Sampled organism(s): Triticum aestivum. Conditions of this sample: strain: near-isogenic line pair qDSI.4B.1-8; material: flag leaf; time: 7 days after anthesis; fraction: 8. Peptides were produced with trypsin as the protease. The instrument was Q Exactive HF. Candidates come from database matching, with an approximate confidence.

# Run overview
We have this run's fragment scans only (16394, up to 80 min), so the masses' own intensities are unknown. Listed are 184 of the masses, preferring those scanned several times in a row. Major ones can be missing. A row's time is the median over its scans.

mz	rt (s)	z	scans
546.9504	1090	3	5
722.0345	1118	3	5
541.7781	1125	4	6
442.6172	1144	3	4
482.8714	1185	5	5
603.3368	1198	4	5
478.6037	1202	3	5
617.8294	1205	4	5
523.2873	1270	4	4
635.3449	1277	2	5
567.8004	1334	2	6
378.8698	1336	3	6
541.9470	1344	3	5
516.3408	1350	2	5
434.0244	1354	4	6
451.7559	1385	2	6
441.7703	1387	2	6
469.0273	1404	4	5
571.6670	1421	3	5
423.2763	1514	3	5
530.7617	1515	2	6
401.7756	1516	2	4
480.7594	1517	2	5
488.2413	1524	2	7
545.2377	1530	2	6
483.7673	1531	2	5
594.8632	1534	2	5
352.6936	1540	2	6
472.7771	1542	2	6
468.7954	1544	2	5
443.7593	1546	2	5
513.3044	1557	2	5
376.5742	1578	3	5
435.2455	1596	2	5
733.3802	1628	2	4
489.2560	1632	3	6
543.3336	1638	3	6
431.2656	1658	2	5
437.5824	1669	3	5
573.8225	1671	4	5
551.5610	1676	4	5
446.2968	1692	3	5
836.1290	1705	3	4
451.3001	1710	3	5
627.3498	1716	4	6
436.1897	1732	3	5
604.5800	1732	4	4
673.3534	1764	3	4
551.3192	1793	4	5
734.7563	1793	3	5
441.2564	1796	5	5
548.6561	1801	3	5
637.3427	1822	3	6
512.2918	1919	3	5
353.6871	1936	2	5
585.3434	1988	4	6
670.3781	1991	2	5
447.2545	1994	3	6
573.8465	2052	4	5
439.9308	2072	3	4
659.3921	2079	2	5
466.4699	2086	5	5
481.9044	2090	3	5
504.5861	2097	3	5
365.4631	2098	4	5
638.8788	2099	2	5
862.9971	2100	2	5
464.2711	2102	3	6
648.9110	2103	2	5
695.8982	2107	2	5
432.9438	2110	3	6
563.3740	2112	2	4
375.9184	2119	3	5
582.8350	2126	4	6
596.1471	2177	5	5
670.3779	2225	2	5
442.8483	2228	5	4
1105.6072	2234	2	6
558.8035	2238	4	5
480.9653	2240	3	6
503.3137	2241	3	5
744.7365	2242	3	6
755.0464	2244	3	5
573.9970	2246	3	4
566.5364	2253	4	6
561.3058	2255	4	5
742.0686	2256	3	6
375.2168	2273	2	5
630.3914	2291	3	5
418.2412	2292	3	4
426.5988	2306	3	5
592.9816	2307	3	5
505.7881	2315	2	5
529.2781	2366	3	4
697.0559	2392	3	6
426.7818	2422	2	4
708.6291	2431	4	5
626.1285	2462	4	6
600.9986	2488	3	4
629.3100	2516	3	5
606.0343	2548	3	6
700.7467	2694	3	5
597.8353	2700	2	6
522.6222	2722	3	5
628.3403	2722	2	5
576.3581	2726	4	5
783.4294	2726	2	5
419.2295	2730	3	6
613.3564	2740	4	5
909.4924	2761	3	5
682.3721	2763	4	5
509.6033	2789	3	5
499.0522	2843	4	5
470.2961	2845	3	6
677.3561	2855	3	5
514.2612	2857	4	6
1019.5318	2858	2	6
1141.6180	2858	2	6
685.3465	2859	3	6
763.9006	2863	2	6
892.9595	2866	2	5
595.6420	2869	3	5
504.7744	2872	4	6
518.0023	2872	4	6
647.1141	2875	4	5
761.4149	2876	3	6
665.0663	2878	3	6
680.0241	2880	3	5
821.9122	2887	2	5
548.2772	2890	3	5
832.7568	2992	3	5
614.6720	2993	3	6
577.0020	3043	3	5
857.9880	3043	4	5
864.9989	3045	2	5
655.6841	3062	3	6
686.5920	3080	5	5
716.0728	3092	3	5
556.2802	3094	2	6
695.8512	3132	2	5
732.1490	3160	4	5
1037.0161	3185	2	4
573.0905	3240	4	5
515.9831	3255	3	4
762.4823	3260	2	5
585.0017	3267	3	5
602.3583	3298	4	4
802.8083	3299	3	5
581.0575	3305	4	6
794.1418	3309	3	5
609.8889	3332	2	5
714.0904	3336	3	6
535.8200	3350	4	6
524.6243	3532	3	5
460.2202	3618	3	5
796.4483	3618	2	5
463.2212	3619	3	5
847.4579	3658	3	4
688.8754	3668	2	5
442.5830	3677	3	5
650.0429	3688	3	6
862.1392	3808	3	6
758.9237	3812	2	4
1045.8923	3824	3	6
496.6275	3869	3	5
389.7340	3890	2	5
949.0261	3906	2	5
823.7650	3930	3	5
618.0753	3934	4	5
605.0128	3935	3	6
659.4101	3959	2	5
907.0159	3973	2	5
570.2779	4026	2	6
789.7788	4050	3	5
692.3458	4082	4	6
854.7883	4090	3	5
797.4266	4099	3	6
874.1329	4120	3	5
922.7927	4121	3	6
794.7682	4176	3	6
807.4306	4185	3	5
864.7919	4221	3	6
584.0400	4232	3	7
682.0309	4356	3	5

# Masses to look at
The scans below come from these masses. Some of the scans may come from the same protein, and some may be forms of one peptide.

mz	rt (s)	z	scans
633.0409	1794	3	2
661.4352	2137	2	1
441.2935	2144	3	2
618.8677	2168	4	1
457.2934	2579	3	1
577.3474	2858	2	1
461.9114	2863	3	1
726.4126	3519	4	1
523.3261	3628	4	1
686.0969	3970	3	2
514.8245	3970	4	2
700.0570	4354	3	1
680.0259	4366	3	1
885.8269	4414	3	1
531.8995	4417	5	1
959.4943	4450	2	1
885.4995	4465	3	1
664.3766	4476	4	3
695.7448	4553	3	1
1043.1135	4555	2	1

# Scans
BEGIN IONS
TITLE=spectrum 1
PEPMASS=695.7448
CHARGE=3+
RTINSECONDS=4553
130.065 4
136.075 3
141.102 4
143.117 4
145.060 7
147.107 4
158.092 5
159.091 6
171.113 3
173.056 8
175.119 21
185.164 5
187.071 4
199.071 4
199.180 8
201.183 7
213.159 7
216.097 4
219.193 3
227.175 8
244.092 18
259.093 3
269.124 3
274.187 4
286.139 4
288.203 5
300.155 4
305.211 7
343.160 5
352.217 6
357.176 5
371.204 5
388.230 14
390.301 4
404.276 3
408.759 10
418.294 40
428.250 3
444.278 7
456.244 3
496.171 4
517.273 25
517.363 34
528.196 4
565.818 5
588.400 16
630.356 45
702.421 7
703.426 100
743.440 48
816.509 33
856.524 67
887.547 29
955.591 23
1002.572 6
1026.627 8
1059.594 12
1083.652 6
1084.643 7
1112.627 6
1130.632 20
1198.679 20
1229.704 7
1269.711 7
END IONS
Marked peaks: y1 +R at 175.119 | y2 +V at 274.187 | y3 +N at 388.230 | y4 +E at 517.273 | y5 +L at 630.356 | y6 +L at 743.440 | y7 +L at 856.524 | y8 +V at 955.591 | y9 +A at 1026.627 | y10 +G at 1083.652 | y11 +N(deam) at 1198.679 | y12 +A at 1269.711 | b1 +(itraq8)-L at 418.294 | b2 +V at 517.363 | b3 +A at 588.400 | b4 +D at 703.426 | b5 +L at 816.509 | b6 +A at 887.547 | b7 +N(deam) at 1002.572 | b8 +G at 1059.594 | b9 +A at 1130.632 | b10 +V at 1229.704 | y1-NH3 at 158.092 | y3-NH3 at 371.204 | b9-H2O at 1112.627 | a1 at 390.301 | internal VA-CO at 143.117 | internal N(deam)G-CO at 145.060 | internal VA at 171.113 | internal N(deam)G at 173.056 | internal VL-CO at 185.164 | internal AD at 187.071 | internal LL-CO at 199.180 | internal VL at 213.159 | internal EN-CO at 216.097 | internal LL at 227.175 | internal EN at 244.092 | internal VAD at 286.139 | internal ADL at 300.155 | internal ENV at 343.160 | internal LEN at 357.176 | internal LENV at 456.244 | whole tag at 305.211
Peptide: (itraq8)-LVADLAN(deam)GAVLLLENVR [99%]
Source protein: Phosphoglycerate kinase, chloroplastic (P12782)

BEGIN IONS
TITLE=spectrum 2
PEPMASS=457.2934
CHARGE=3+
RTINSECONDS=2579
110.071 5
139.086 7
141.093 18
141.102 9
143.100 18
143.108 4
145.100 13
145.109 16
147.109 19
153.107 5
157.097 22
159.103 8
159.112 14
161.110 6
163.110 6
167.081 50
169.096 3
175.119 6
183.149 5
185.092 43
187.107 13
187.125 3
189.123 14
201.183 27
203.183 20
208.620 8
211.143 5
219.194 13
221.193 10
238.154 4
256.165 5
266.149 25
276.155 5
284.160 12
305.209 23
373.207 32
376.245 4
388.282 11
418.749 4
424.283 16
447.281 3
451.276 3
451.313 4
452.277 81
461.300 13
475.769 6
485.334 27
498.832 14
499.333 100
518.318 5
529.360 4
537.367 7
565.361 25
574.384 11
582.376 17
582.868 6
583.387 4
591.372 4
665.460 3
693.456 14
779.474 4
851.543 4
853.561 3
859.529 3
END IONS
Marked peaks: y2 +VA at 189.123 | y3 +S at 276.155 | y4 +P at 373.207 | b1 +(itraq8)-F at 452.277 | b2 +L at 565.361 | b3^2 +K(itraq8) at 499.333 | b5^2 +PS at 591.372 | y6-NH3^2 at 451.276 | b5-H2O^2 at 582.376 | b5-NH3^2 at 582.868 | a1 at 424.283 | a2 at 537.367 | internal PSV-H2O at 266.149 | internal PSV at 284.160 | whole tag at 305.209
Peptide: (itraq8)-FLK(itraq8)PSVA [95%]
Source protein: Phosphoglycerate kinase, chloroplastic (P12782)

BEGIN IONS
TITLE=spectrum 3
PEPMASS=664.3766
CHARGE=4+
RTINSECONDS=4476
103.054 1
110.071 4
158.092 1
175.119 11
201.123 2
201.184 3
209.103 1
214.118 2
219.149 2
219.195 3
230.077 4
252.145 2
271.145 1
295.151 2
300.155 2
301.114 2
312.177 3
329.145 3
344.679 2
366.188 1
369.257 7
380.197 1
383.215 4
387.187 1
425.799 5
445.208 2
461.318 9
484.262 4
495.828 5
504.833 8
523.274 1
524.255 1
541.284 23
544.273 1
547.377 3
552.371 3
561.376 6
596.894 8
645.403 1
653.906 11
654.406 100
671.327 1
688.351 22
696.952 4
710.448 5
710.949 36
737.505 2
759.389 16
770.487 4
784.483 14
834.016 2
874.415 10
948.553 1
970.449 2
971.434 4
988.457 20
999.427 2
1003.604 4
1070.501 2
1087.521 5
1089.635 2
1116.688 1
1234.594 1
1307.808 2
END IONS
Marked peaks: y1 +R at 175.119 | y2 +H at 312.177 | y3 +A at 383.215 | y4 +T at 484.262 | y5 +G at 541.284 | y5^2 at 271.145 | y6 +F at 688.351 | y6^2 at 344.679 | y7 +A at 759.389 | y7^2 at 380.197 | y8 +D at 874.415 | y9 +N at 988.457 | y10 +V at 1087.521 | y10^2 at 544.273 | y11 +F at 1234.594 | b1 +(itraq8)-K(itraq8) at 737.505 | b1^2 at 369.257 | b2^2 +L at 425.799 | b3^2 +A at 461.318 | b4^2 +S at 504.833 | b5^2 +L at 561.376 | b6^2 +A at 596.894 | b7 +D at 1307.808 | b7^2 at 654.406 | b8^2 +L at 710.949 | b9^2 +F at 784.483 | b10^2 +V at 834.016 | b12^2 +ND at 948.553 | y1-NH3 at 158.092 | y2-NH3 at 295.151 | y3-NH3 at 366.188 | y5-H2O at 523.274 | y5-NH3 at 524.255 | y6-NH3 at 671.327 | y9-H2O at 970.449 | y9-NH3 at 971.434 | y10-NH3 at 1070.501 | b4-H2O^2 at 495.828 | b5-H2O^2 at 552.371 | b7-H2O^2 at 645.403 | internal SL at 201.123 | internal AH at 209.103 | internal VN at 214.118 | internal ND at 230.077 | internal LAD at 300.155 | internal NDA at 301.114 | internal VND at 329.145 | internal SLAD at 387.187 | imm(H) at 110.071
Peptide: (itraq8)-K(itraq8)LASLADLFVNDAFGTAHR [99%]
Source protein: Phosphoglycerate kinase, chloroplastic (P12782)

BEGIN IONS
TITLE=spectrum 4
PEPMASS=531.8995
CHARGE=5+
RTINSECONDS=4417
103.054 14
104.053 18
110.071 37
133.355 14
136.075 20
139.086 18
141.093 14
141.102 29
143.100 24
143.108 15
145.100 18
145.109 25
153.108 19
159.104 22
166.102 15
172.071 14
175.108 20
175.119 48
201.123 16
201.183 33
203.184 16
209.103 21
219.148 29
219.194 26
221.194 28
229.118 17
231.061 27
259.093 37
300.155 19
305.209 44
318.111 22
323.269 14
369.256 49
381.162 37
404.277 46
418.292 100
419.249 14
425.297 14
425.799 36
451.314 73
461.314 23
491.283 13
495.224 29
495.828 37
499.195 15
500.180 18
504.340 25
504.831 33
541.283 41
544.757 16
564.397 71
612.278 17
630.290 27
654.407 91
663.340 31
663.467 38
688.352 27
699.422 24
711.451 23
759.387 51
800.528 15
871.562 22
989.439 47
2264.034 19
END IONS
Against scan 3, the neutral mass is about 0.98 Da heavier. Shared peaks include scan 3's b2^2, b3^2, b4^2, b7^2, y1, y5, y6 and y7. Moved by the same mass, divided by the ion's charge: that scan's y9 to 989.439, y10^2 to 544.757.
Marked peaks: y1 +R at 175.119 | y5 at 541.283 | y6 +F at 688.352 | y7 +A at 759.387 | y9 +N(deam)D at 989.439 | y9^2 at 495.224 | y10^2 +V at 544.757 | b1^2 +(itraq8)-K(itraq8) at 369.256 | b2^2 +L at 425.799 | b3^2 +A at 461.314 | b4^2 +S at 504.831 | b7^2 +LAD at 654.407 | b4-H2O^2 at 495.828 | internal LAD at 300.155 | imm(H) at 110.071 | whole tag at 305.209
Peptide: (itraq8)-K(itraq8)LASLADLFVN(deam)DAFGTAHR [90%]
Source protein: Phosphoglycerate kinase, chloroplastic (P12782)

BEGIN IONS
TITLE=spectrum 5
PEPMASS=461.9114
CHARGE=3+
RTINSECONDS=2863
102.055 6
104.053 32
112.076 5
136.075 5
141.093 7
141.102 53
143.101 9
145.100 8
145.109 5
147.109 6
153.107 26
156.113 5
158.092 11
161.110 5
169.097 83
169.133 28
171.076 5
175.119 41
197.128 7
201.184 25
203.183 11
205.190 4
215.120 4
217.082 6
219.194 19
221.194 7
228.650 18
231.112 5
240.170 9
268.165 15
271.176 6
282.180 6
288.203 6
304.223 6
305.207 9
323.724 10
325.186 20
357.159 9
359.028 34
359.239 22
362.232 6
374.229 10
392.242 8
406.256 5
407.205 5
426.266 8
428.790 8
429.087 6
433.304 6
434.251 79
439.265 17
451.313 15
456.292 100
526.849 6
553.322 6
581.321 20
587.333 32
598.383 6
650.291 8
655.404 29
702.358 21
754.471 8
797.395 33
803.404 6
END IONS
Marked peaks: y1 +R at 175.119 | y2 +L at 288.203 | y3 +A at 359.239 | y4 +P at 456.292 | y4^2 at 228.650 | y5 +M at 587.333 | y6 +D at 702.358 | y7 +T at 803.404 | b1 +(itraq8)-E at 434.251 | b2 +F at 581.321 | b4 +TD at 797.395 | y1-NH3 at 158.092 | y2-NH3 at 271.176 | y4-NH3 at 439.265 | a1 at 406.256 | a2 at 553.322 | internal PA-CO at 141.102 | internal PA at 169.097 | internal TD at 217.082 | internal PAL at 282.180 | imm(E) at 102.055 | imm(M) at 104.053
Peptide: (itraq8)-EFTDMPALR [99%]
Source protein: peptidylprolyl isomerase (LOC123051191, A0A1D5V2F8)

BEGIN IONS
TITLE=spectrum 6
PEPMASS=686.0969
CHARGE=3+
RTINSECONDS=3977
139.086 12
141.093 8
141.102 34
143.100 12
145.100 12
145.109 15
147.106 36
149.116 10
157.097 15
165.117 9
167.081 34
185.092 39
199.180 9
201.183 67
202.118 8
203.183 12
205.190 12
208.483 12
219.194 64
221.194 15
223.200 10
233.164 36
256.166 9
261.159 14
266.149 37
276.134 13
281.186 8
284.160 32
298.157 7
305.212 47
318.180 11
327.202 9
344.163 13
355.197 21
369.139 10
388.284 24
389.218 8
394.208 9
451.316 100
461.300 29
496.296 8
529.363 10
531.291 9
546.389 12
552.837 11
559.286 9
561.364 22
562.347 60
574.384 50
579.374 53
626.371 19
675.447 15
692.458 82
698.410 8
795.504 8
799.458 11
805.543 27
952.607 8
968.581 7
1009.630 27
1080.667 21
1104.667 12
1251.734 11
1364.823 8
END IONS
Marked peaks: y1 +K(itraq8) at 451.316 | y2 +Q at 579.374 | y3 +L at 692.458 | y4 +L at 805.543 | y5 +F at 952.607 | y6 +G at 1009.630 | y7 +A at 1080.667 | b2 +FL at 261.159 | b8 at 1104.667 | b8^2 at 552.837 | b9 +F at 1251.734 | b9^2 at 626.371 | b10 +L at 1364.823 | y2-H2O at 561.364 | y2-NH3 at 562.347 | b3-H2O at 675.447 | a2 at 233.164 | internal PSV-H2O at 266.149 | internal AGF at 276.134 | internal PSV at 284.160 | internal GFL at 318.180 | internal PSVA at 355.197 | internal AGFL at 389.218 | internal PSVAGF at 559.286 | whole tag at 305.212
Peptide: FLK(itraq8)PSVAGFLLQK(itraq8) [99%]
Source protein: Phosphoglycerate kinase, chloroplastic (P12782)

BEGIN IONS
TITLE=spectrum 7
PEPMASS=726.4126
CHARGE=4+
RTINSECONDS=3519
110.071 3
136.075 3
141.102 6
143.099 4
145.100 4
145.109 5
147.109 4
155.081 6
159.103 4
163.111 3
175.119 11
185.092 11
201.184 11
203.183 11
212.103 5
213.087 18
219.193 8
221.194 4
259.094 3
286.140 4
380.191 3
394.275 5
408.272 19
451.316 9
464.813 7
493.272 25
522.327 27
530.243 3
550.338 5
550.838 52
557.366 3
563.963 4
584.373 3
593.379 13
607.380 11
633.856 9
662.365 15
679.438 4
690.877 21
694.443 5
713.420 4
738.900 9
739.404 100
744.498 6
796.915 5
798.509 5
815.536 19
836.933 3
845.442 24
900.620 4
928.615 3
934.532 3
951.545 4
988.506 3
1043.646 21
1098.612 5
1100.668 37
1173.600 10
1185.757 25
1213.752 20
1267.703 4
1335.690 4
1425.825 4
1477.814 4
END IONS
Marked peaks: y1 +R at 175.119 | y3 +SK(itraq8) at 694.443 | y5 +QE at 951.545 | y6 +F at 1098.612 | y8^2 +PA at 633.856 | y9^2 +G at 662.365 | y10^2 +G at 690.877 | y11 +P at 1477.814 | y11^2 at 739.404 | y11^3 at 493.272 | y12^2 +D at 796.915 | y13^2 +P at 845.442 | y13^3 at 563.963 | b4 at 744.498 | b5 +A at 815.536 | b5^2 at 408.272 | b6 +I at 928.615 | b6^2 at 464.813 | b7 +D at 1043.646 | b7^2 at 522.327 | b8 +G at 1100.668 | b8^2 at 550.838 | b9 +L at 1213.752 | b9^2 at 607.380 | b11 +PD at 1425.825 | b11^2 at 713.420 | y13-NH3^2 at 836.933 | b2-NH3 at 557.366 | b5-NH3 at 798.509 | a6 at 900.620 | a9 at 1185.757 | internal PG at 155.081 | internal PD-CO at 185.092 | internal PGG at 212.103 | internal PD at 213.087 | internal IDG at 286.140 | internal PGGPA at 380.191
Peptide: (itraq8)-RLVAAIDGLPDPGGPAFQESK(itraq8)R [99%]
Source protein: TPM domain-containing protein (CFC21_007343, A0A9R1IR92)

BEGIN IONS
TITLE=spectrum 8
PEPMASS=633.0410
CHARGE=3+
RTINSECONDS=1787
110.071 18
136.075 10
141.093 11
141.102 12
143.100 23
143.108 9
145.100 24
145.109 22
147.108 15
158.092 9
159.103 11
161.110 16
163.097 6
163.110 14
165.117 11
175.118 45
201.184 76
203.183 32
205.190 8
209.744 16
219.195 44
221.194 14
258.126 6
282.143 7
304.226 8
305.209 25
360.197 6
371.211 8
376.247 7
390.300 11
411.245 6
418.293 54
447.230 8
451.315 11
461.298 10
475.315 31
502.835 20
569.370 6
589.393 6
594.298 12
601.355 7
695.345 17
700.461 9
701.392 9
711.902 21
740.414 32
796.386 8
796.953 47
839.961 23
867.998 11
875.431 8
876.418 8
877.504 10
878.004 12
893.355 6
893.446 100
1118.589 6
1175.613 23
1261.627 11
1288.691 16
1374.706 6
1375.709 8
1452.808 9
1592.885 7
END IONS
Marked peaks: y1 +R at 175.118 | y3 +GQ at 360.197 | y4 +S at 447.230 | y5 +F at 594.298 | y6 +T at 695.345 | y7 +T at 796.386 | y8 +P at 893.446 | y10^2 +PK(itraq8) at 711.902 | y11^2 +G at 740.414 | b1 +(itraq8)-L at 418.293 | b2 +G at 475.315 | b4^2 +PK(itraq8) at 502.835 | y1-NH3 at 158.092 | y8-H2O at 875.431 | y8-NH3 at 876.418 | a1 at 390.300 | whole tag at 305.209
Peptide: (itraq8)-LGPK(itraq8)PTTFSGQR [99%]
Source protein: peptidylprolyl isomerase (LOC123051191, A0A1D5V2F8)

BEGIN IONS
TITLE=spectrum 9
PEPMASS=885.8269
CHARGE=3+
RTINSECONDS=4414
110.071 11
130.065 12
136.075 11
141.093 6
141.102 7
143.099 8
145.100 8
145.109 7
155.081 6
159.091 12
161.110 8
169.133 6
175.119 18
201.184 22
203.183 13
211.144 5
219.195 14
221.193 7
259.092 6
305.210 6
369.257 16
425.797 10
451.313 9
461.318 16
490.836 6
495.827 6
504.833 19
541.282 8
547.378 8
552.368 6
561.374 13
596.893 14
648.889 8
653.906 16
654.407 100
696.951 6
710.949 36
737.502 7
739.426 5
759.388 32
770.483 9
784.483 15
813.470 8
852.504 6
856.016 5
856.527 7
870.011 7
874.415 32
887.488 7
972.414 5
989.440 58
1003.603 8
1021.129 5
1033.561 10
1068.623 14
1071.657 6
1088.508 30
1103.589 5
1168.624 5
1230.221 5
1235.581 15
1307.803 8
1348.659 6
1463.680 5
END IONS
The same neutral mass as scan 4, at another charge and at about the same time. Recurring here: scan 4's b2^2, b3^2, b4^2, b7^2, y1, y5, y7 and y9.
Marked peaks: y1 +R at 175.119 | y5 at 541.282 | y7 +AF at 759.388 | y8 +D at 874.415 | y9 +N(deam) at 989.440 | y10 +V at 1088.508 | y11 +F at 1235.581 | y12 +L at 1348.659 | y13 +D at 1463.680 | b1 +(itraq8)-K(itraq8) at 737.502 | b1^2 at 369.257 | b2^2 +L at 425.797 | b3^2 +A at 461.318 | b4^2 +S at 504.833 | b5^2 +L at 561.374 | b6^2 +A at 596.893 | b7 +D at 1307.803 | b7^2 at 654.407 | b8^2 +L at 710.949 | b9^2 +F at 784.483 | y9-NH3 at 972.414 | b4-H2O^2 at 495.827 | b5-H2O^2 at 552.368 | imm(H) at 110.071 | whole tag at 305.210
Peptide: (itraq8)-K(itraq8)LASLADLFVN(deam)DAFGTAHR [99%]
Source protein: Phosphoglycerate kinase, chloroplastic (P12782)

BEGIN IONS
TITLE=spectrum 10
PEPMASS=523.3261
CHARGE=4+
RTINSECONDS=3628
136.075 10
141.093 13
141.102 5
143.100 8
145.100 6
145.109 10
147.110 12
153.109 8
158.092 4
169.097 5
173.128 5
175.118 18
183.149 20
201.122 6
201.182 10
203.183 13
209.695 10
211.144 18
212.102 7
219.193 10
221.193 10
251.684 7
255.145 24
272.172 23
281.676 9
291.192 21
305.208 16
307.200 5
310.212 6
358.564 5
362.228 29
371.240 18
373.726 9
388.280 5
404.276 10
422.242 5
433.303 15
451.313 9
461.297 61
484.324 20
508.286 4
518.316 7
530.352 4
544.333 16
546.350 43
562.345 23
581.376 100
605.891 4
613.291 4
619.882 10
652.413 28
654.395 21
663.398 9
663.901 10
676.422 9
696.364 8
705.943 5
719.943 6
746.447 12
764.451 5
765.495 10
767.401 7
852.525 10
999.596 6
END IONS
Marked peaks: y1 +R at 175.118 | y2 +P at 272.172 | y3 +V at 371.240 | y4 +L at 484.324 | y5 +P at 581.376 | y5^2 at 291.192 | y6 +A at 652.413 | y7 +L at 765.495 | y8 +S at 852.525 | y9 +F at 999.596 | b1 +(itraq8)-G at 362.228 | b2 +V at 461.297 | b3 +T at 562.345 | b5^2 +PK(itraq8) at 546.350 | b6^2 +F at 619.882 | b7^2 +S at 663.398 | b8^2 +L at 719.943 | y1-NH3 at 158.092 | y2-NH3 at 255.145 | b3-H2O at 544.333 | b7-H2O^2 at 654.395 | b9-H2O^2 at 746.447 | a2 at 433.303 | internal AP-CO at 141.102 | internal AP at 169.097 | internal VT-CO at 173.128 | internal PL-CO at 183.149 | internal VT at 201.122 | internal PL at 211.144 | internal PLV at 310.212 | b7^2 iso1 at 663.901
Peptide: (itraq8)-GVTPK(itraq8)FSLAPLVPR [99%]
Source protein: Phosphoglycerate kinase, chloroplastic (P12782)

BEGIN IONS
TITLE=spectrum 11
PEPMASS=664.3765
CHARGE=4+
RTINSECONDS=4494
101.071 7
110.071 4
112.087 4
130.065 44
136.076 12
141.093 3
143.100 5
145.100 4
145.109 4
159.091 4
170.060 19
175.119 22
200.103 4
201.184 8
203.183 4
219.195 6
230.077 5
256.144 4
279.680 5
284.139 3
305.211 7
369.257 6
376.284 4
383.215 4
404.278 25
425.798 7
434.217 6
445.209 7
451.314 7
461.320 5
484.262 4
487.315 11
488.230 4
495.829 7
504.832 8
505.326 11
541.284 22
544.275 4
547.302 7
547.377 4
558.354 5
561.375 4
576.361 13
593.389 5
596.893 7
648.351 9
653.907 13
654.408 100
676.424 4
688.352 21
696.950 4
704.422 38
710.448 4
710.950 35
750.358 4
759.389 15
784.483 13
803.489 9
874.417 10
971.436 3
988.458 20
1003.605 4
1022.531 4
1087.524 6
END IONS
Same precursor as scan 3 and at about the same time. Shared peaks include that scan's y4, y5, y6, y7, y8, y9, y10 and y10^2.
Marked peaks: y1 +R at 175.119 | y3 +AH at 383.215 | y4 +T at 484.262 | y5 +G at 541.284 | y6 +F at 688.352 | y7 +A at 759.389 | y8 +D at 874.417 | y9 +N at 988.458 | y10 +V at 1087.524 | y10^2 at 544.275 | y16^4 at 434.217 | b1^2 +(itraq8)-K(itraq8) at 369.257 | b2^2 +L at 425.798 | b3^2 +A at 461.320 | b4^2 +S at 504.832 | b5^2 +L at 561.375 | b6^2 +A at 596.893 | b7^2 +D at 654.408 | b8^2 +L at 710.950 | b9^2 +F at 784.483 | y9-NH3 at 971.436 | b4-H2O^2 at 495.829 | internal ND at 230.077 | imm(H) at 110.071 | imm(R-NH3) at 112.087 | whole tag at 305.211
Peptide: (itraq8)-K(itraq8)LASLADLFVNDAFGTAHR [99%]
Source protein: Phosphoglycerate kinase, chloroplastic (P12782)

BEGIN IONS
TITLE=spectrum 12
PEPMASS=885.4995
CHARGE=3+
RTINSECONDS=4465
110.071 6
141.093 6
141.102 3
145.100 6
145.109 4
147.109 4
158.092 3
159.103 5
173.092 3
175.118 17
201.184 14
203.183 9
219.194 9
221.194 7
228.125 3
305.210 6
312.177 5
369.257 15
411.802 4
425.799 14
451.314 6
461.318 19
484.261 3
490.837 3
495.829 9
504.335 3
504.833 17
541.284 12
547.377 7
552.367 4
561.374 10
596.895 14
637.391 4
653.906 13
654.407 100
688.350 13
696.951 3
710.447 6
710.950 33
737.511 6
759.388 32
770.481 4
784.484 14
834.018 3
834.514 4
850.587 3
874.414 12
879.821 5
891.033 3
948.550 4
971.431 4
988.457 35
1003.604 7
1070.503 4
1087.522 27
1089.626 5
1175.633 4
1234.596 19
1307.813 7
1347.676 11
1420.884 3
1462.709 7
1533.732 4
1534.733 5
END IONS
The same neutral mass as scan 11, in a different charge state and at about the same time. The peaks in common include that scan's y1, y4, y5, y6, y7, y8, y9 and y10.
Marked peaks: y1 +R at 175.118 | y2 +H at 312.177 | y4 +TA at 484.261 | y5 +G at 541.284 | y6 +F at 688.350 | y7 +A at 759.388 | y8 +D at 874.414 | y9 +N at 988.457 | y10 +V at 1087.522 | y11 +F at 1234.596 | y12 +L at 1347.676 | y13 +D at 1462.709 | y14 +A at 1533.732 | b1 +(itraq8)-K(itraq8) at 737.511 | b1^2 at 369.257 | b2 +L at 850.587 | b2^2 at 425.799 | b3^2 +A at 461.318 | b4^2 +S at 504.833 | b5^2 +L at 561.374 | b6^2 +A at 596.895 | b7 +D at 1307.813 | b7^2 at 654.407 | b8 +L at 1420.884 | b8^2 at 710.950 | b9^2 +F at 784.484 | b10^2 +V at 834.018 | b11^2 +N at 891.033 | b12^2 +D at 948.550 | y1-NH3 at 158.092 | y9-NH3 at 971.431 | y10-NH3 at 1070.503 | b4-H2O^2 at 495.829 | b5-H2O^2 at 552.367 | p-NH3^3 at 879.821 | internal TA at 173.092 | imm(H) at 110.071 | whole tag at 305.210 | b10^2 iso1 at 834.514 | y14 iso1 at 1534.733
Peptide: (itraq8)-K(itraq8)LASLADLFVNDAFGTAHR [99%]
Source protein: Phosphoglycerate kinase, chloroplastic (P12782)

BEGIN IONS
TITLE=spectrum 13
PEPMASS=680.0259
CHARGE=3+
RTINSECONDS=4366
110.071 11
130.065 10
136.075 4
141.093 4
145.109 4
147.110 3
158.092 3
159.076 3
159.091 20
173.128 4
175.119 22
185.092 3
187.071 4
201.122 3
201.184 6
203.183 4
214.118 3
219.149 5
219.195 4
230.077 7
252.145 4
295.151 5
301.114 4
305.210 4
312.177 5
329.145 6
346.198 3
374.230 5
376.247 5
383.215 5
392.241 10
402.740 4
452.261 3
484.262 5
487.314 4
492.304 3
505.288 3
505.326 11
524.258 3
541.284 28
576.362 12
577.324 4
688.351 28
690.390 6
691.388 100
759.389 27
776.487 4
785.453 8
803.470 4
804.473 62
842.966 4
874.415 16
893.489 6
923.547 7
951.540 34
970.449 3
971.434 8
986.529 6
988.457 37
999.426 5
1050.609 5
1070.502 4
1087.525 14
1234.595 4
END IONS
Against scan 12, this peptide measures about 616.42 Da lighter. The peaks in common include scan 12's y4, y5, y6, y7, y8, y9, y10 and y11. Shifted by that mass: scan 12's b7 to 691.388 (b4 here), b8 to 804.473 (b5 here).
Marked peaks: y1 +R at 175.119 | y2 +H at 312.177 | y3 +A at 383.215 | y4 +T at 484.262 | y5 +G at 541.284 | y6 +F at 688.351 | y7 +A at 759.389 | y8 +D at 874.415 | y9 +N at 988.457 | y10 +V at 1087.525 | y11 +F at 1234.595 | b1 +(itraq8)-S at 392.241 | b2 +L at 505.326 | b3 +A at 576.362 | b4 +D at 691.388 | b5 +L at 804.473 | b6 +F at 951.540 | b7 +V at 1050.609 | y1-NH3 at 158.092 | y2-NH3 at 295.151 | y5-NH3 at 524.258 | y9-H2O at 970.449 | y9-NH3 at 971.434 | y10-NH3 at 1070.502 | b2-H2O at 487.314 | a6 at 923.547 | internal GT at 159.076 | internal AD at 187.071 | internal VN at 214.118 | internal ND at 230.077 | internal NDA at 301.114 | internal VND at 329.145 | imm(H) at 110.071 | whole tag at 305.210
Peptide: (itraq8)-SLADLFVNDAFGTAHR [99%]
Source protein: Phosphoglycerate kinase, chloroplastic (P12782)

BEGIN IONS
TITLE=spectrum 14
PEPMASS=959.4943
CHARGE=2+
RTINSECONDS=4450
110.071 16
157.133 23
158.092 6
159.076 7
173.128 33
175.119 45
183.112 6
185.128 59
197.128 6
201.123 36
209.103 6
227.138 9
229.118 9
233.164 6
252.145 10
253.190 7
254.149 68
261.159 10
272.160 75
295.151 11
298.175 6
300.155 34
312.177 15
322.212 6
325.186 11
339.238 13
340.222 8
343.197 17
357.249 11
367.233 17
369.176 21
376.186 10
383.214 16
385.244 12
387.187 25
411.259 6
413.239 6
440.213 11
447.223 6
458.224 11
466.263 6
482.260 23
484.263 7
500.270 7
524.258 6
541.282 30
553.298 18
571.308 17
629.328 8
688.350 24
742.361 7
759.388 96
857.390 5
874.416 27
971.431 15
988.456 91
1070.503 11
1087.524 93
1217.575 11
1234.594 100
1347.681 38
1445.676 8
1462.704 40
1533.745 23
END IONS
Compared with scan 13, the neutral mass is about 120.08 Da lighter. The peaks in common include that scan's y4, y5, y6, y7, y8, y9, y10 and y11. Shifted by that mass: that scan's b1 to 272.160 (b3 here), b2 to 385.244 (b4 here), b4 to 571.308 (b6 here).
Marked peaks: y1 +R at 175.119 | y2 +H at 312.177 | y3 +A at 383.214 | y4 +T at 484.263 | y5 +G at 541.282 | y6 +F at 688.350 | y7 +A at 759.388 | y8 +D at 874.416 | y9 +N at 988.456 | y10 +V at 1087.524 | y11 +F at 1234.594 | y12 +L at 1347.681 | y13 +D at 1462.704 | y14 +A at 1533.745 | b2 +LA at 185.128 | b3 +S at 272.160 | b4 +L at 385.244 | b6 +AD at 571.308 | y1-NH3 at 158.092 | y2-NH3 at 295.151 | y5-NH3 at 524.258 | y7-NH3 at 742.361 | y8-NH3 at 857.390 | y9-NH3 at 971.431 | y10-NH3 at 1070.503 | y11-NH3 at 1217.575 | y13-NH3 at 1445.676 | b3-H2O at 254.149 | b4-H2O at 367.233 | b6-H2O at 553.298 | a2 at 157.133 | a4 at 357.249 | internal AS at 159.076 | internal SL-CO at 173.128 | internal SL-H2O at 183.112 | internal SL at 201.123 | internal AH at 209.103 | internal DL at 229.118 | internal LF-CO at 233.164 | internal LF at 261.159 | internal LAD at 300.155 | internal ASLA at 343.197 | internal DLF at 376.186 | internal SLAD at 387.187 | internal LADL at 413.239 | internal ADLF at 447.223 | imm(H) at 110.071
Peptide: LASLADLFVNDAFGTAHR [99%]
Source protein: Phosphoglycerate kinase, chloroplastic (P12782)

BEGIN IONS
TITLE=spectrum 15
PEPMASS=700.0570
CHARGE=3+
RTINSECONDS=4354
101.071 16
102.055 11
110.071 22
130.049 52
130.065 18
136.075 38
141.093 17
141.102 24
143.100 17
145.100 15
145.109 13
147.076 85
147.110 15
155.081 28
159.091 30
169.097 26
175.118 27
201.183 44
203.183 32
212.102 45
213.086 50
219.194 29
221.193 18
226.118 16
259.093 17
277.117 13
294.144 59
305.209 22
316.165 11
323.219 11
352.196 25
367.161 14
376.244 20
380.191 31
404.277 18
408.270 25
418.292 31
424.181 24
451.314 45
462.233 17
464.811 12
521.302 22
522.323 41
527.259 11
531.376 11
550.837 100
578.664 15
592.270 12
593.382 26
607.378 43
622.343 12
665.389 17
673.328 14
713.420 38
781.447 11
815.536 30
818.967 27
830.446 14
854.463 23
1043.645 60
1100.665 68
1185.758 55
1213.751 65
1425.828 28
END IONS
Compared with scan 7, this peptide measures about 804.47 Da lighter. Recurring here: scan 7's b7, b7^2, b8, b8^2, b9, b9^2, b11 and b11^2. Moved by the same mass: that scan's y5 to 147.076 (y1 here), y6 to 294.144 (y2 here), y11 to 673.328 (y7 here).
Marked peaks: y1 +Q at 147.076 | y2 +F at 294.144 | y4 +PA at 462.233 | y7 +PGG at 673.328 | b5 at 815.536 | b5^2 at 408.270 | b6^2 +I at 464.811 | b7 +D at 1043.645 | b7^2 at 522.323 | b8 +G at 1100.665 | b8^2 at 550.837 | b9 +L at 1213.751 | b9^2 at 607.378 | b11 +PD at 1425.828 | b11^2 at 713.420 | b14^2 +PGG at 818.967 | y1-NH3 at 130.049 | y2-NH3 at 277.117 | b13-H2O^2 at 781.447 | a9 at 1185.758 | internal PA-CO at 141.102 | internal PG at 155.081 | internal PA at 169.097 | internal PGG at 212.102 | internal PD at 213.086 | internal GPA at 226.118 | internal PAF at 316.165 | internal PDPG at 367.161 | internal PGGPA at 380.191 | internal PDPGG at 424.181 | internal PGGPAF at 527.259 | imm(Q) at 101.071 | whole tag at 305.209
Peptide: (itraq8)-RLVAAIDGLPDPGGPAFQ [99%]
Source protein: TPM domain-containing protein (CFC21_007343, A0A9R1IR92)

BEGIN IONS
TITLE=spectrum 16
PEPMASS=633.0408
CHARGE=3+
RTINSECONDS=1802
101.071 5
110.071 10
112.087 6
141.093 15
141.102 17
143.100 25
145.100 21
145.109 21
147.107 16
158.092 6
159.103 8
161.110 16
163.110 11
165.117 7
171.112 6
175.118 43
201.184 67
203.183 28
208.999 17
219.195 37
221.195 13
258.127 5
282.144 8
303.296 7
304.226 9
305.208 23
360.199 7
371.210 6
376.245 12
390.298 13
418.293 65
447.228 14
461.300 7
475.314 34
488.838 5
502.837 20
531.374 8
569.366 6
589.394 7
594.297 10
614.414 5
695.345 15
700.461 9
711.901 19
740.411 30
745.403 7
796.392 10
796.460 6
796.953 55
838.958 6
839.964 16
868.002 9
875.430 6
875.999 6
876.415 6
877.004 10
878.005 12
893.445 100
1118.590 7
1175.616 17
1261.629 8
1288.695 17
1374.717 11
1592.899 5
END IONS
The same precursor as scan 8 and at about the same time. Recurring here: that scan's y3, y4, y5, y6, y7, y8, y10^2 and y11^2.
Marked peaks: y1 +R at 175.118 | y3 +GQ at 360.199 | y4 +S at 447.228 | y5 +F at 594.297 | y6 +T at 695.345 | y7 +T at 796.392 | y8 +P at 893.445 | y10^2 +PK(itraq8) at 711.901 | y11^2 +G at 740.411 | b1 +(itraq8)-L at 418.293 | b2 +G at 475.314 | b4^2 +PK(itraq8) at 502.837 | y1-NH3 at 158.092 | y8-H2O at 875.430 | y8-NH3 at 876.415 | a1 at 390.298 | imm(Q) at 101.071 | imm(R-NH3) at 112.087
Peptide: (itraq8)-LGPK(itraq8)PTTFSGQR [99%]
Source protein: peptidylprolyl isomerase (LOC123051191, A0A1D5V2F8)

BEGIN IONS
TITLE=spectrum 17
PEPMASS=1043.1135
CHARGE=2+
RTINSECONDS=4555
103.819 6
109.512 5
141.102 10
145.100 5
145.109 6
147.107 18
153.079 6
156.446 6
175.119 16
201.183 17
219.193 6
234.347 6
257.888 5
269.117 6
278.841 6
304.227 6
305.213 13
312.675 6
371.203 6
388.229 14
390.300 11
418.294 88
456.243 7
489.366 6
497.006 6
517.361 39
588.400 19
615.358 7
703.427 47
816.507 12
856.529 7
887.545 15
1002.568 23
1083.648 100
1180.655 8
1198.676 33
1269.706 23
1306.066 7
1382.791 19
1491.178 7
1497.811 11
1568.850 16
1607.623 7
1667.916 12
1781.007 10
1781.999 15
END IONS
The same neutral mass as scan 1, at another charge and at about the same time. Shared peaks include scan 1's b6, b7, y1, y3, y7, y10, y11 and y12.
Marked peaks: y1 +R at 175.119 | y3 +NV at 388.229 | y7 at 856.529 | y10 +GAV at 1083.648 | y11 +N(deam) at 1198.676 | y12 +A at 1269.706 | y13 +L at 1382.791 | y14 +D at 1497.811 | y15 +A at 1568.850 | y16 +V at 1667.916 | b1 +(itraq8)-L at 418.294 | b2 +V at 517.361 | b3 +A at 588.400 | b4 +D at 703.427 | b5 +L at 816.507 | b6 +A at 887.545 | b7 +N(deam) at 1002.568 | y3-NH3 at 371.203 | y11-H2O at 1180.655 | a1 at 390.300 | a2 at 489.366 | internal LENV at 456.243 | whole tag at 305.213
Peptide: (itraq8)-LVADLAN(deam)GAVLLLENVR [99%]
Source protein: Phosphoglycerate kinase, chloroplastic (P12782)

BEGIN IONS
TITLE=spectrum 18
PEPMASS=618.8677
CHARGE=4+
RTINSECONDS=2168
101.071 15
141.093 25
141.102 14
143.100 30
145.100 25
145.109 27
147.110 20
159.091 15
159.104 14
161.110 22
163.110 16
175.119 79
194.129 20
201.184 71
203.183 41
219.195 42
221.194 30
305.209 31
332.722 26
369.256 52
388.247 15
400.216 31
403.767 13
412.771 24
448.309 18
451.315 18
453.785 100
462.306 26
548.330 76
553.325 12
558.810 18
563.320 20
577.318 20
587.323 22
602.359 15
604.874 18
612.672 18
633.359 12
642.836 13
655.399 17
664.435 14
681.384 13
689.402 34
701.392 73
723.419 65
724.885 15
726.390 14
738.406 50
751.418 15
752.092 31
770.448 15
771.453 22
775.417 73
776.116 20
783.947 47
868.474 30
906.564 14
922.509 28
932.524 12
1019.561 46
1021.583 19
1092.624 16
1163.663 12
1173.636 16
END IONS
Marked peaks: y1 +R at 175.119 | y3 +GK(itraq8) at 664.435 | y3^2 at 332.722 | y5 +LE at 906.564 | y5^2 at 453.785 | y6 +D at 1021.583 | y7 +A at 1092.624 | y8 +A at 1163.663 | y10^2 +LT at 689.402 | y12^2 +GD at 775.417 | y14^2 +SV at 868.474 | b1^2 +(itraq8)-K(itraq8) at 369.256 | b2^2 +S at 412.771 | b3^2 +V at 462.306 | b5^2 +GD at 548.330 | b6^2 +L at 604.874 | b7^2 +T at 655.399 | b10^2 +AAD at 783.947 | y11-NH3^2 at 738.406 | b2-H2O^2 at 403.767 | whole tag at 305.209
Peptide: (itraq8)-K(itraq8)SVGDLTAADLEGK(itraq8)R [99%]
Source protein: Phosphoglycerate kinase, chloroplastic (P12782)

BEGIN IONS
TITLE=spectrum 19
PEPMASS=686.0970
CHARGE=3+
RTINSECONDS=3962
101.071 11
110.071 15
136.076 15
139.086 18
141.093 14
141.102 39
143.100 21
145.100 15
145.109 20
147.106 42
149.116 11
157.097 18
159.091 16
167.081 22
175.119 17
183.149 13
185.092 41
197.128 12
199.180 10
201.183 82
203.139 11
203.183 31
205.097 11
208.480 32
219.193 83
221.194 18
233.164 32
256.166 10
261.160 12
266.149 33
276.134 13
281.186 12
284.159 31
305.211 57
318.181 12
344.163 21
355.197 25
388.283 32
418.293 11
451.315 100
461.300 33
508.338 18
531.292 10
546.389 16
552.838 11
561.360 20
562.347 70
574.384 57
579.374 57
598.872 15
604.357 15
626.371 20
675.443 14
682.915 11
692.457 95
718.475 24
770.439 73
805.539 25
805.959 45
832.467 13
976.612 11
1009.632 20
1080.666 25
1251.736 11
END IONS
The same precursor as scan 6 and at about the same time. The peaks in common include scan 6's b9, b9^2, y1, y2, y3, y4, y6 and y7.
Marked peaks: y1 +K(itraq8) at 451.315 | y2 +Q at 579.374 | y3 +L at 692.457 | y4 +L at 805.539 | y6 +GF at 1009.632 | y7 +A at 1080.666 | b2 +FL at 261.160 | b6 at 976.612 | b8^2 +AG at 552.838 | b9 +F at 1251.736 | b9^2 at 626.371 | b10^2 +L at 682.915 | y2-H2O at 561.360 | y2-NH3 at 562.347 | b3-H2O at 675.443 | a2 at 233.164 | internal PSV-H2O at 266.149 | internal AGF at 276.134 | internal PSV at 284.159 | internal GFL at 318.181 | internal PSVA at 355.197 | imm(Q) at 101.071 | whole tag at 305.211
Peptide: FLK(itraq8)PSVAGFLLQK(itraq8) [99%]
Source protein: Phosphoglycerate kinase, chloroplastic (P12782)

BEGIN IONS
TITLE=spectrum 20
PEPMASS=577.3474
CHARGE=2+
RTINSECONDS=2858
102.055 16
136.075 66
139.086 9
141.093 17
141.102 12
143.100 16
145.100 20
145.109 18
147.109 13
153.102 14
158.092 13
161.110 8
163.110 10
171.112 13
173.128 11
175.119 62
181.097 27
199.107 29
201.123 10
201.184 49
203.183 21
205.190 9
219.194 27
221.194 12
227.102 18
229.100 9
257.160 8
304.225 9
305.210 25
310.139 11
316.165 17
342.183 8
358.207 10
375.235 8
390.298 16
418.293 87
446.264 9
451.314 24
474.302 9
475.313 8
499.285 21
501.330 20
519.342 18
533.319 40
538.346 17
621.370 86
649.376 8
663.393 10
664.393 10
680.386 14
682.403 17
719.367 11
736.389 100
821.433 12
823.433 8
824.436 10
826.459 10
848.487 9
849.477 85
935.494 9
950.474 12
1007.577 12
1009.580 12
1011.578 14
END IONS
Marked peaks: y1 +R at 175.119 | y3 +TV at 375.235 | y4 +V at 474.302 | y5 +F at 621.370 | y6 +N(deam) at 736.389 | b1 +(itraq8)-I at 418.293 | b2 +N(deam) at 533.319 | b3 +F at 680.386 | y1-NH3 at 158.092 | y2-NH3 at 257.160 | y3-NH3 at 358.207 | y6-NH3 at 719.367 | a1 at 390.298 | whole tag at 305.210
Peptide: (itraq8)-IN(deam)FVTVR [98%]
Source protein: TPM domain-containing protein (CFC21_007343, A0A9R1IR92)

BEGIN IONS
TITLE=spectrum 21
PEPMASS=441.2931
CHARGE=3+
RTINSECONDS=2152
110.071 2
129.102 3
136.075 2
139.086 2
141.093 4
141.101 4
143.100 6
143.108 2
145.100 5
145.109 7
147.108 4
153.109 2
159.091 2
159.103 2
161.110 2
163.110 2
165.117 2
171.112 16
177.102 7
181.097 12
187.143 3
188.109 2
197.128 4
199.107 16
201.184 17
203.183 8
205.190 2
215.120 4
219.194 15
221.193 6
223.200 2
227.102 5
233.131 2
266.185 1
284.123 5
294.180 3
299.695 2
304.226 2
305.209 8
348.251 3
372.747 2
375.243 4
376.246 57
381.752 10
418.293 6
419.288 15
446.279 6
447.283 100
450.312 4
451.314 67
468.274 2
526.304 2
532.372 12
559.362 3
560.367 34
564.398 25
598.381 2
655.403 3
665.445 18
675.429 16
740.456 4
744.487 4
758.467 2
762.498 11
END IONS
Marked peaks: y1 +K(itraq8) at 451.314 | y2 +I at 564.398 | y3 +T at 665.445 | y4 +P at 762.498 | y4^2 at 381.752 | b1 +(itraq8)-A at 376.246 | b2 +A at 447.283 | b3 +I at 560.367 | b5 +PT at 758.467 | y4-H2O at 744.487 | y4-H2O^2 at 372.747 | b5-H2O at 740.456 | a1 at 348.251 | a2 at 419.288 | a3 at 532.372 | internal PT-CO at 171.112 | internal PT-H2O at 181.097 | internal PT at 199.107 | whole tag at 305.209
Peptide: (itraq8)-AAIPTIK(itraq8) [99%]
Source protein: Phosphoglycerate kinase, chloroplastic (P12782)

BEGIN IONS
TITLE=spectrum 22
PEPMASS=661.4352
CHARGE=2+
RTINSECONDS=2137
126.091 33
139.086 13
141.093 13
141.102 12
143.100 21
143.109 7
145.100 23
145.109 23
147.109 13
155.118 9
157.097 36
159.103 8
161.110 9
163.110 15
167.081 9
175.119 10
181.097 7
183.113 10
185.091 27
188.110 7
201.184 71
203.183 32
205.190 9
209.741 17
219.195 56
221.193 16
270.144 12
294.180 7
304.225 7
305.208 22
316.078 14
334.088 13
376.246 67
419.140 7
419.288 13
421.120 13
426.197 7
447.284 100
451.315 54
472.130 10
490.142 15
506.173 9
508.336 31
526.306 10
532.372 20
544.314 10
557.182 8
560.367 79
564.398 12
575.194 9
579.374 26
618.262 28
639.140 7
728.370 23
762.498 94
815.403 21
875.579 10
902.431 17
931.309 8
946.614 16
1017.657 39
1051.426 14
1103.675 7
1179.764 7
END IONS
The same neutral mass as scan 21, at another charge and at about the same time. Recurring here: that scan's b1, b2, b3, y1, y2 and y4.
Marked peaks: y1 +K(itraq8) at 451.315 | y2 +I at 564.398 | y4 +PT at 762.498 | y5 +I at 875.579 | y6 +A at 946.614 | b1 +(itraq8)-A at 376.246 | b2 +A at 447.284 | b3 +I at 560.367 | a2 at 419.288 | a3 at 532.372 | whole tag at 305.208
Peptide: (itraq8)-AAIPTIK(itraq8) [98%]
Source protein: Phosphoglycerate kinase, chloroplastic (P12782)

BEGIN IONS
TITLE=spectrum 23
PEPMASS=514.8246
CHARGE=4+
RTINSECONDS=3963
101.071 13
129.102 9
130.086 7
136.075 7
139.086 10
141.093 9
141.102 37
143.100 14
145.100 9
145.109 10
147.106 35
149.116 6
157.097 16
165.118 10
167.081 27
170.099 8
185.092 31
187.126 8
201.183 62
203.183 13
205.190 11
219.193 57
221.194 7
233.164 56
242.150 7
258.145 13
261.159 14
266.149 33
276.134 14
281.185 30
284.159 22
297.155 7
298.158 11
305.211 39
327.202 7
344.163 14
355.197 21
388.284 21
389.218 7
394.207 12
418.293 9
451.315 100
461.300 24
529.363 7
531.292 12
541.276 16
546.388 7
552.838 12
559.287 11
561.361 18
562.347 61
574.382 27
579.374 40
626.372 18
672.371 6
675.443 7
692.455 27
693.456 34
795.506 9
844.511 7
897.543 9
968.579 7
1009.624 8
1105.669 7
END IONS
The same neutral mass as scan 19, in a different charge state and at about the same time. Shared peaks include that scan's b2, b8^2, b9^2, y1, y2, y3 and y6.
Marked peaks: y1 +K(itraq8) at 451.315 | y2 +Q at 579.374 | y3 +L at 692.455 | y6 +GFL at 1009.624 | b2 +FL at 261.159 | b3 +K(itraq8) at 693.456 | b8^2 at 552.838 | b9^2 +F at 626.372 | y2-H2O at 561.361 | y2-NH3 at 562.347 | b3-H2O at 675.443 | a2 at 233.164 | internal SVA at 258.145 | internal PSV-H2O at 266.149 | internal AGF at 276.134 | internal PSV at 284.159 | internal PSVA at 355.197 | internal AGFL at 389.218 | internal PSVAGF at 559.287 | imm(Q) at 101.071 | whole tag at 305.211
Peptide: FLK(itraq8)PSVAGFLLQK(itraq8) [99%]
Source protein: Phosphoglycerate kinase, chloroplastic (P12782)

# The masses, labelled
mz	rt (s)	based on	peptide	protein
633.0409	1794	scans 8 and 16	(itraq8)-LGPK(itraq8)PTTFSGQR	peptidylprolyl isomerase (A0A1D5V2F8)
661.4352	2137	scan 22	(itraq8)-AAIPTIK(itraq8)	Phosphoglycerate kinase, chloroplastic (P12782)
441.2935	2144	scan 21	(itraq8)-AAIPTIK(itraq8)	Phosphoglycerate kinase, chloroplastic (P12782)
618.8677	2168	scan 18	(itraq8)-K(itraq8)SVGDLTAADLEGK(itraq8)R	Phosphoglycerate kinase, chloroplastic (P12782)
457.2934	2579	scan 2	(itraq8)-FLK(itraq8)PSVA	Phosphoglycerate kinase, chloroplastic (P12782)
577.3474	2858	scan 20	(itraq8)-IN(deam)FVTVR	TPM domain-containing protein (A0A9R1IR92)
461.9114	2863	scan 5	(itraq8)-EFTDMPALR	peptidylprolyl isomerase (A0A1D5V2F8)
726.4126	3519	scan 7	(itraq8)-RLVAAIDGLPDPGGPAFQESK(itraq8)R	TPM domain-containing protein (A0A9R1IR92)
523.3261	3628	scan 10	(itraq8)-GVTPK(itraq8)FSLAPLVPR	Phosphoglycerate kinase, chloroplastic (P12782)
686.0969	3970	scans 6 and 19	FLK(itraq8)PSVAGFLLQK(itraq8)	Phosphoglycerate kinase, chloroplastic (P12782)
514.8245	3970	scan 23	FLK(itraq8)PSVAGFLLQK(itraq8)	Phosphoglycerate kinase, chloroplastic (P12782)
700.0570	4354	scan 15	(itraq8)-RLVAAIDGLPDPGGPAFQ	TPM domain-containing protein (A0A9R1IR92)
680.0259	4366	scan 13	(itraq8)-SLADLFVNDAFGTAHR	Phosphoglycerate kinase, chloroplastic (P12782)
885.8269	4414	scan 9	(itraq8)-K(itraq8)LASLADLFVN(deam)DAFGTAHR	Phosphoglycerate kinase, chloroplastic (P12782)
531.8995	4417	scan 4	(itraq8)-K(itraq8)LASLADLFVN(deam)DAFGTAHR	Phosphoglycerate kinase, chloroplastic (P12782)
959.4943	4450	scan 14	LASLADLFVNDAFGTAHR	Phosphoglycerate kinase, chloroplastic (P12782)
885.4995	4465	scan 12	(itraq8)-K(itraq8)LASLADLFVNDAFGTAHR	Phosphoglycerate kinase, chloroplastic (P12782)
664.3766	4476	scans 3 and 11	(itraq8)-K(itraq8)LASLADLFVNDAFGTAHR	Phosphoglycerate kinase, chloroplastic (P12782)
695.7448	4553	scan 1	(itraq8)-LVADLAN(deam)GAVLLLENVR	Phosphoglycerate kinase, chloroplastic (P12782)
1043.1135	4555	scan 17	(itraq8)-LVADLAN(deam)GAVLLLENVR	Phosphoglycerate kinase, chloroplastic (P12782)

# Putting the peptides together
- Scans 1, 2, 3, 4, 6, 9, 10, 11, 12, 13, 14, 17, 18, 19, 21, 22 and 23: 9 peptides of Phosphoglycerate kinase, chloroplastic (P12782). These scans cover residues 76-90, 115-121, 141-154, 177-193, 208-226 and 237-249 of its 480 residues.
- Scans 5, 8 and 16: 2 peptides of peptidylprolyl isomerase (LOC123051191, A0A1D5V2F8). These scans cover residues 97-105 and 224-235 of its 264 residues.
- Scans 7, 15 and 20: 3 peptides of TPM domain-containing protein (CFC21_007343, A0A9R1IR92). These scans cover residues 134-140 and 225-246 of its 289 residues.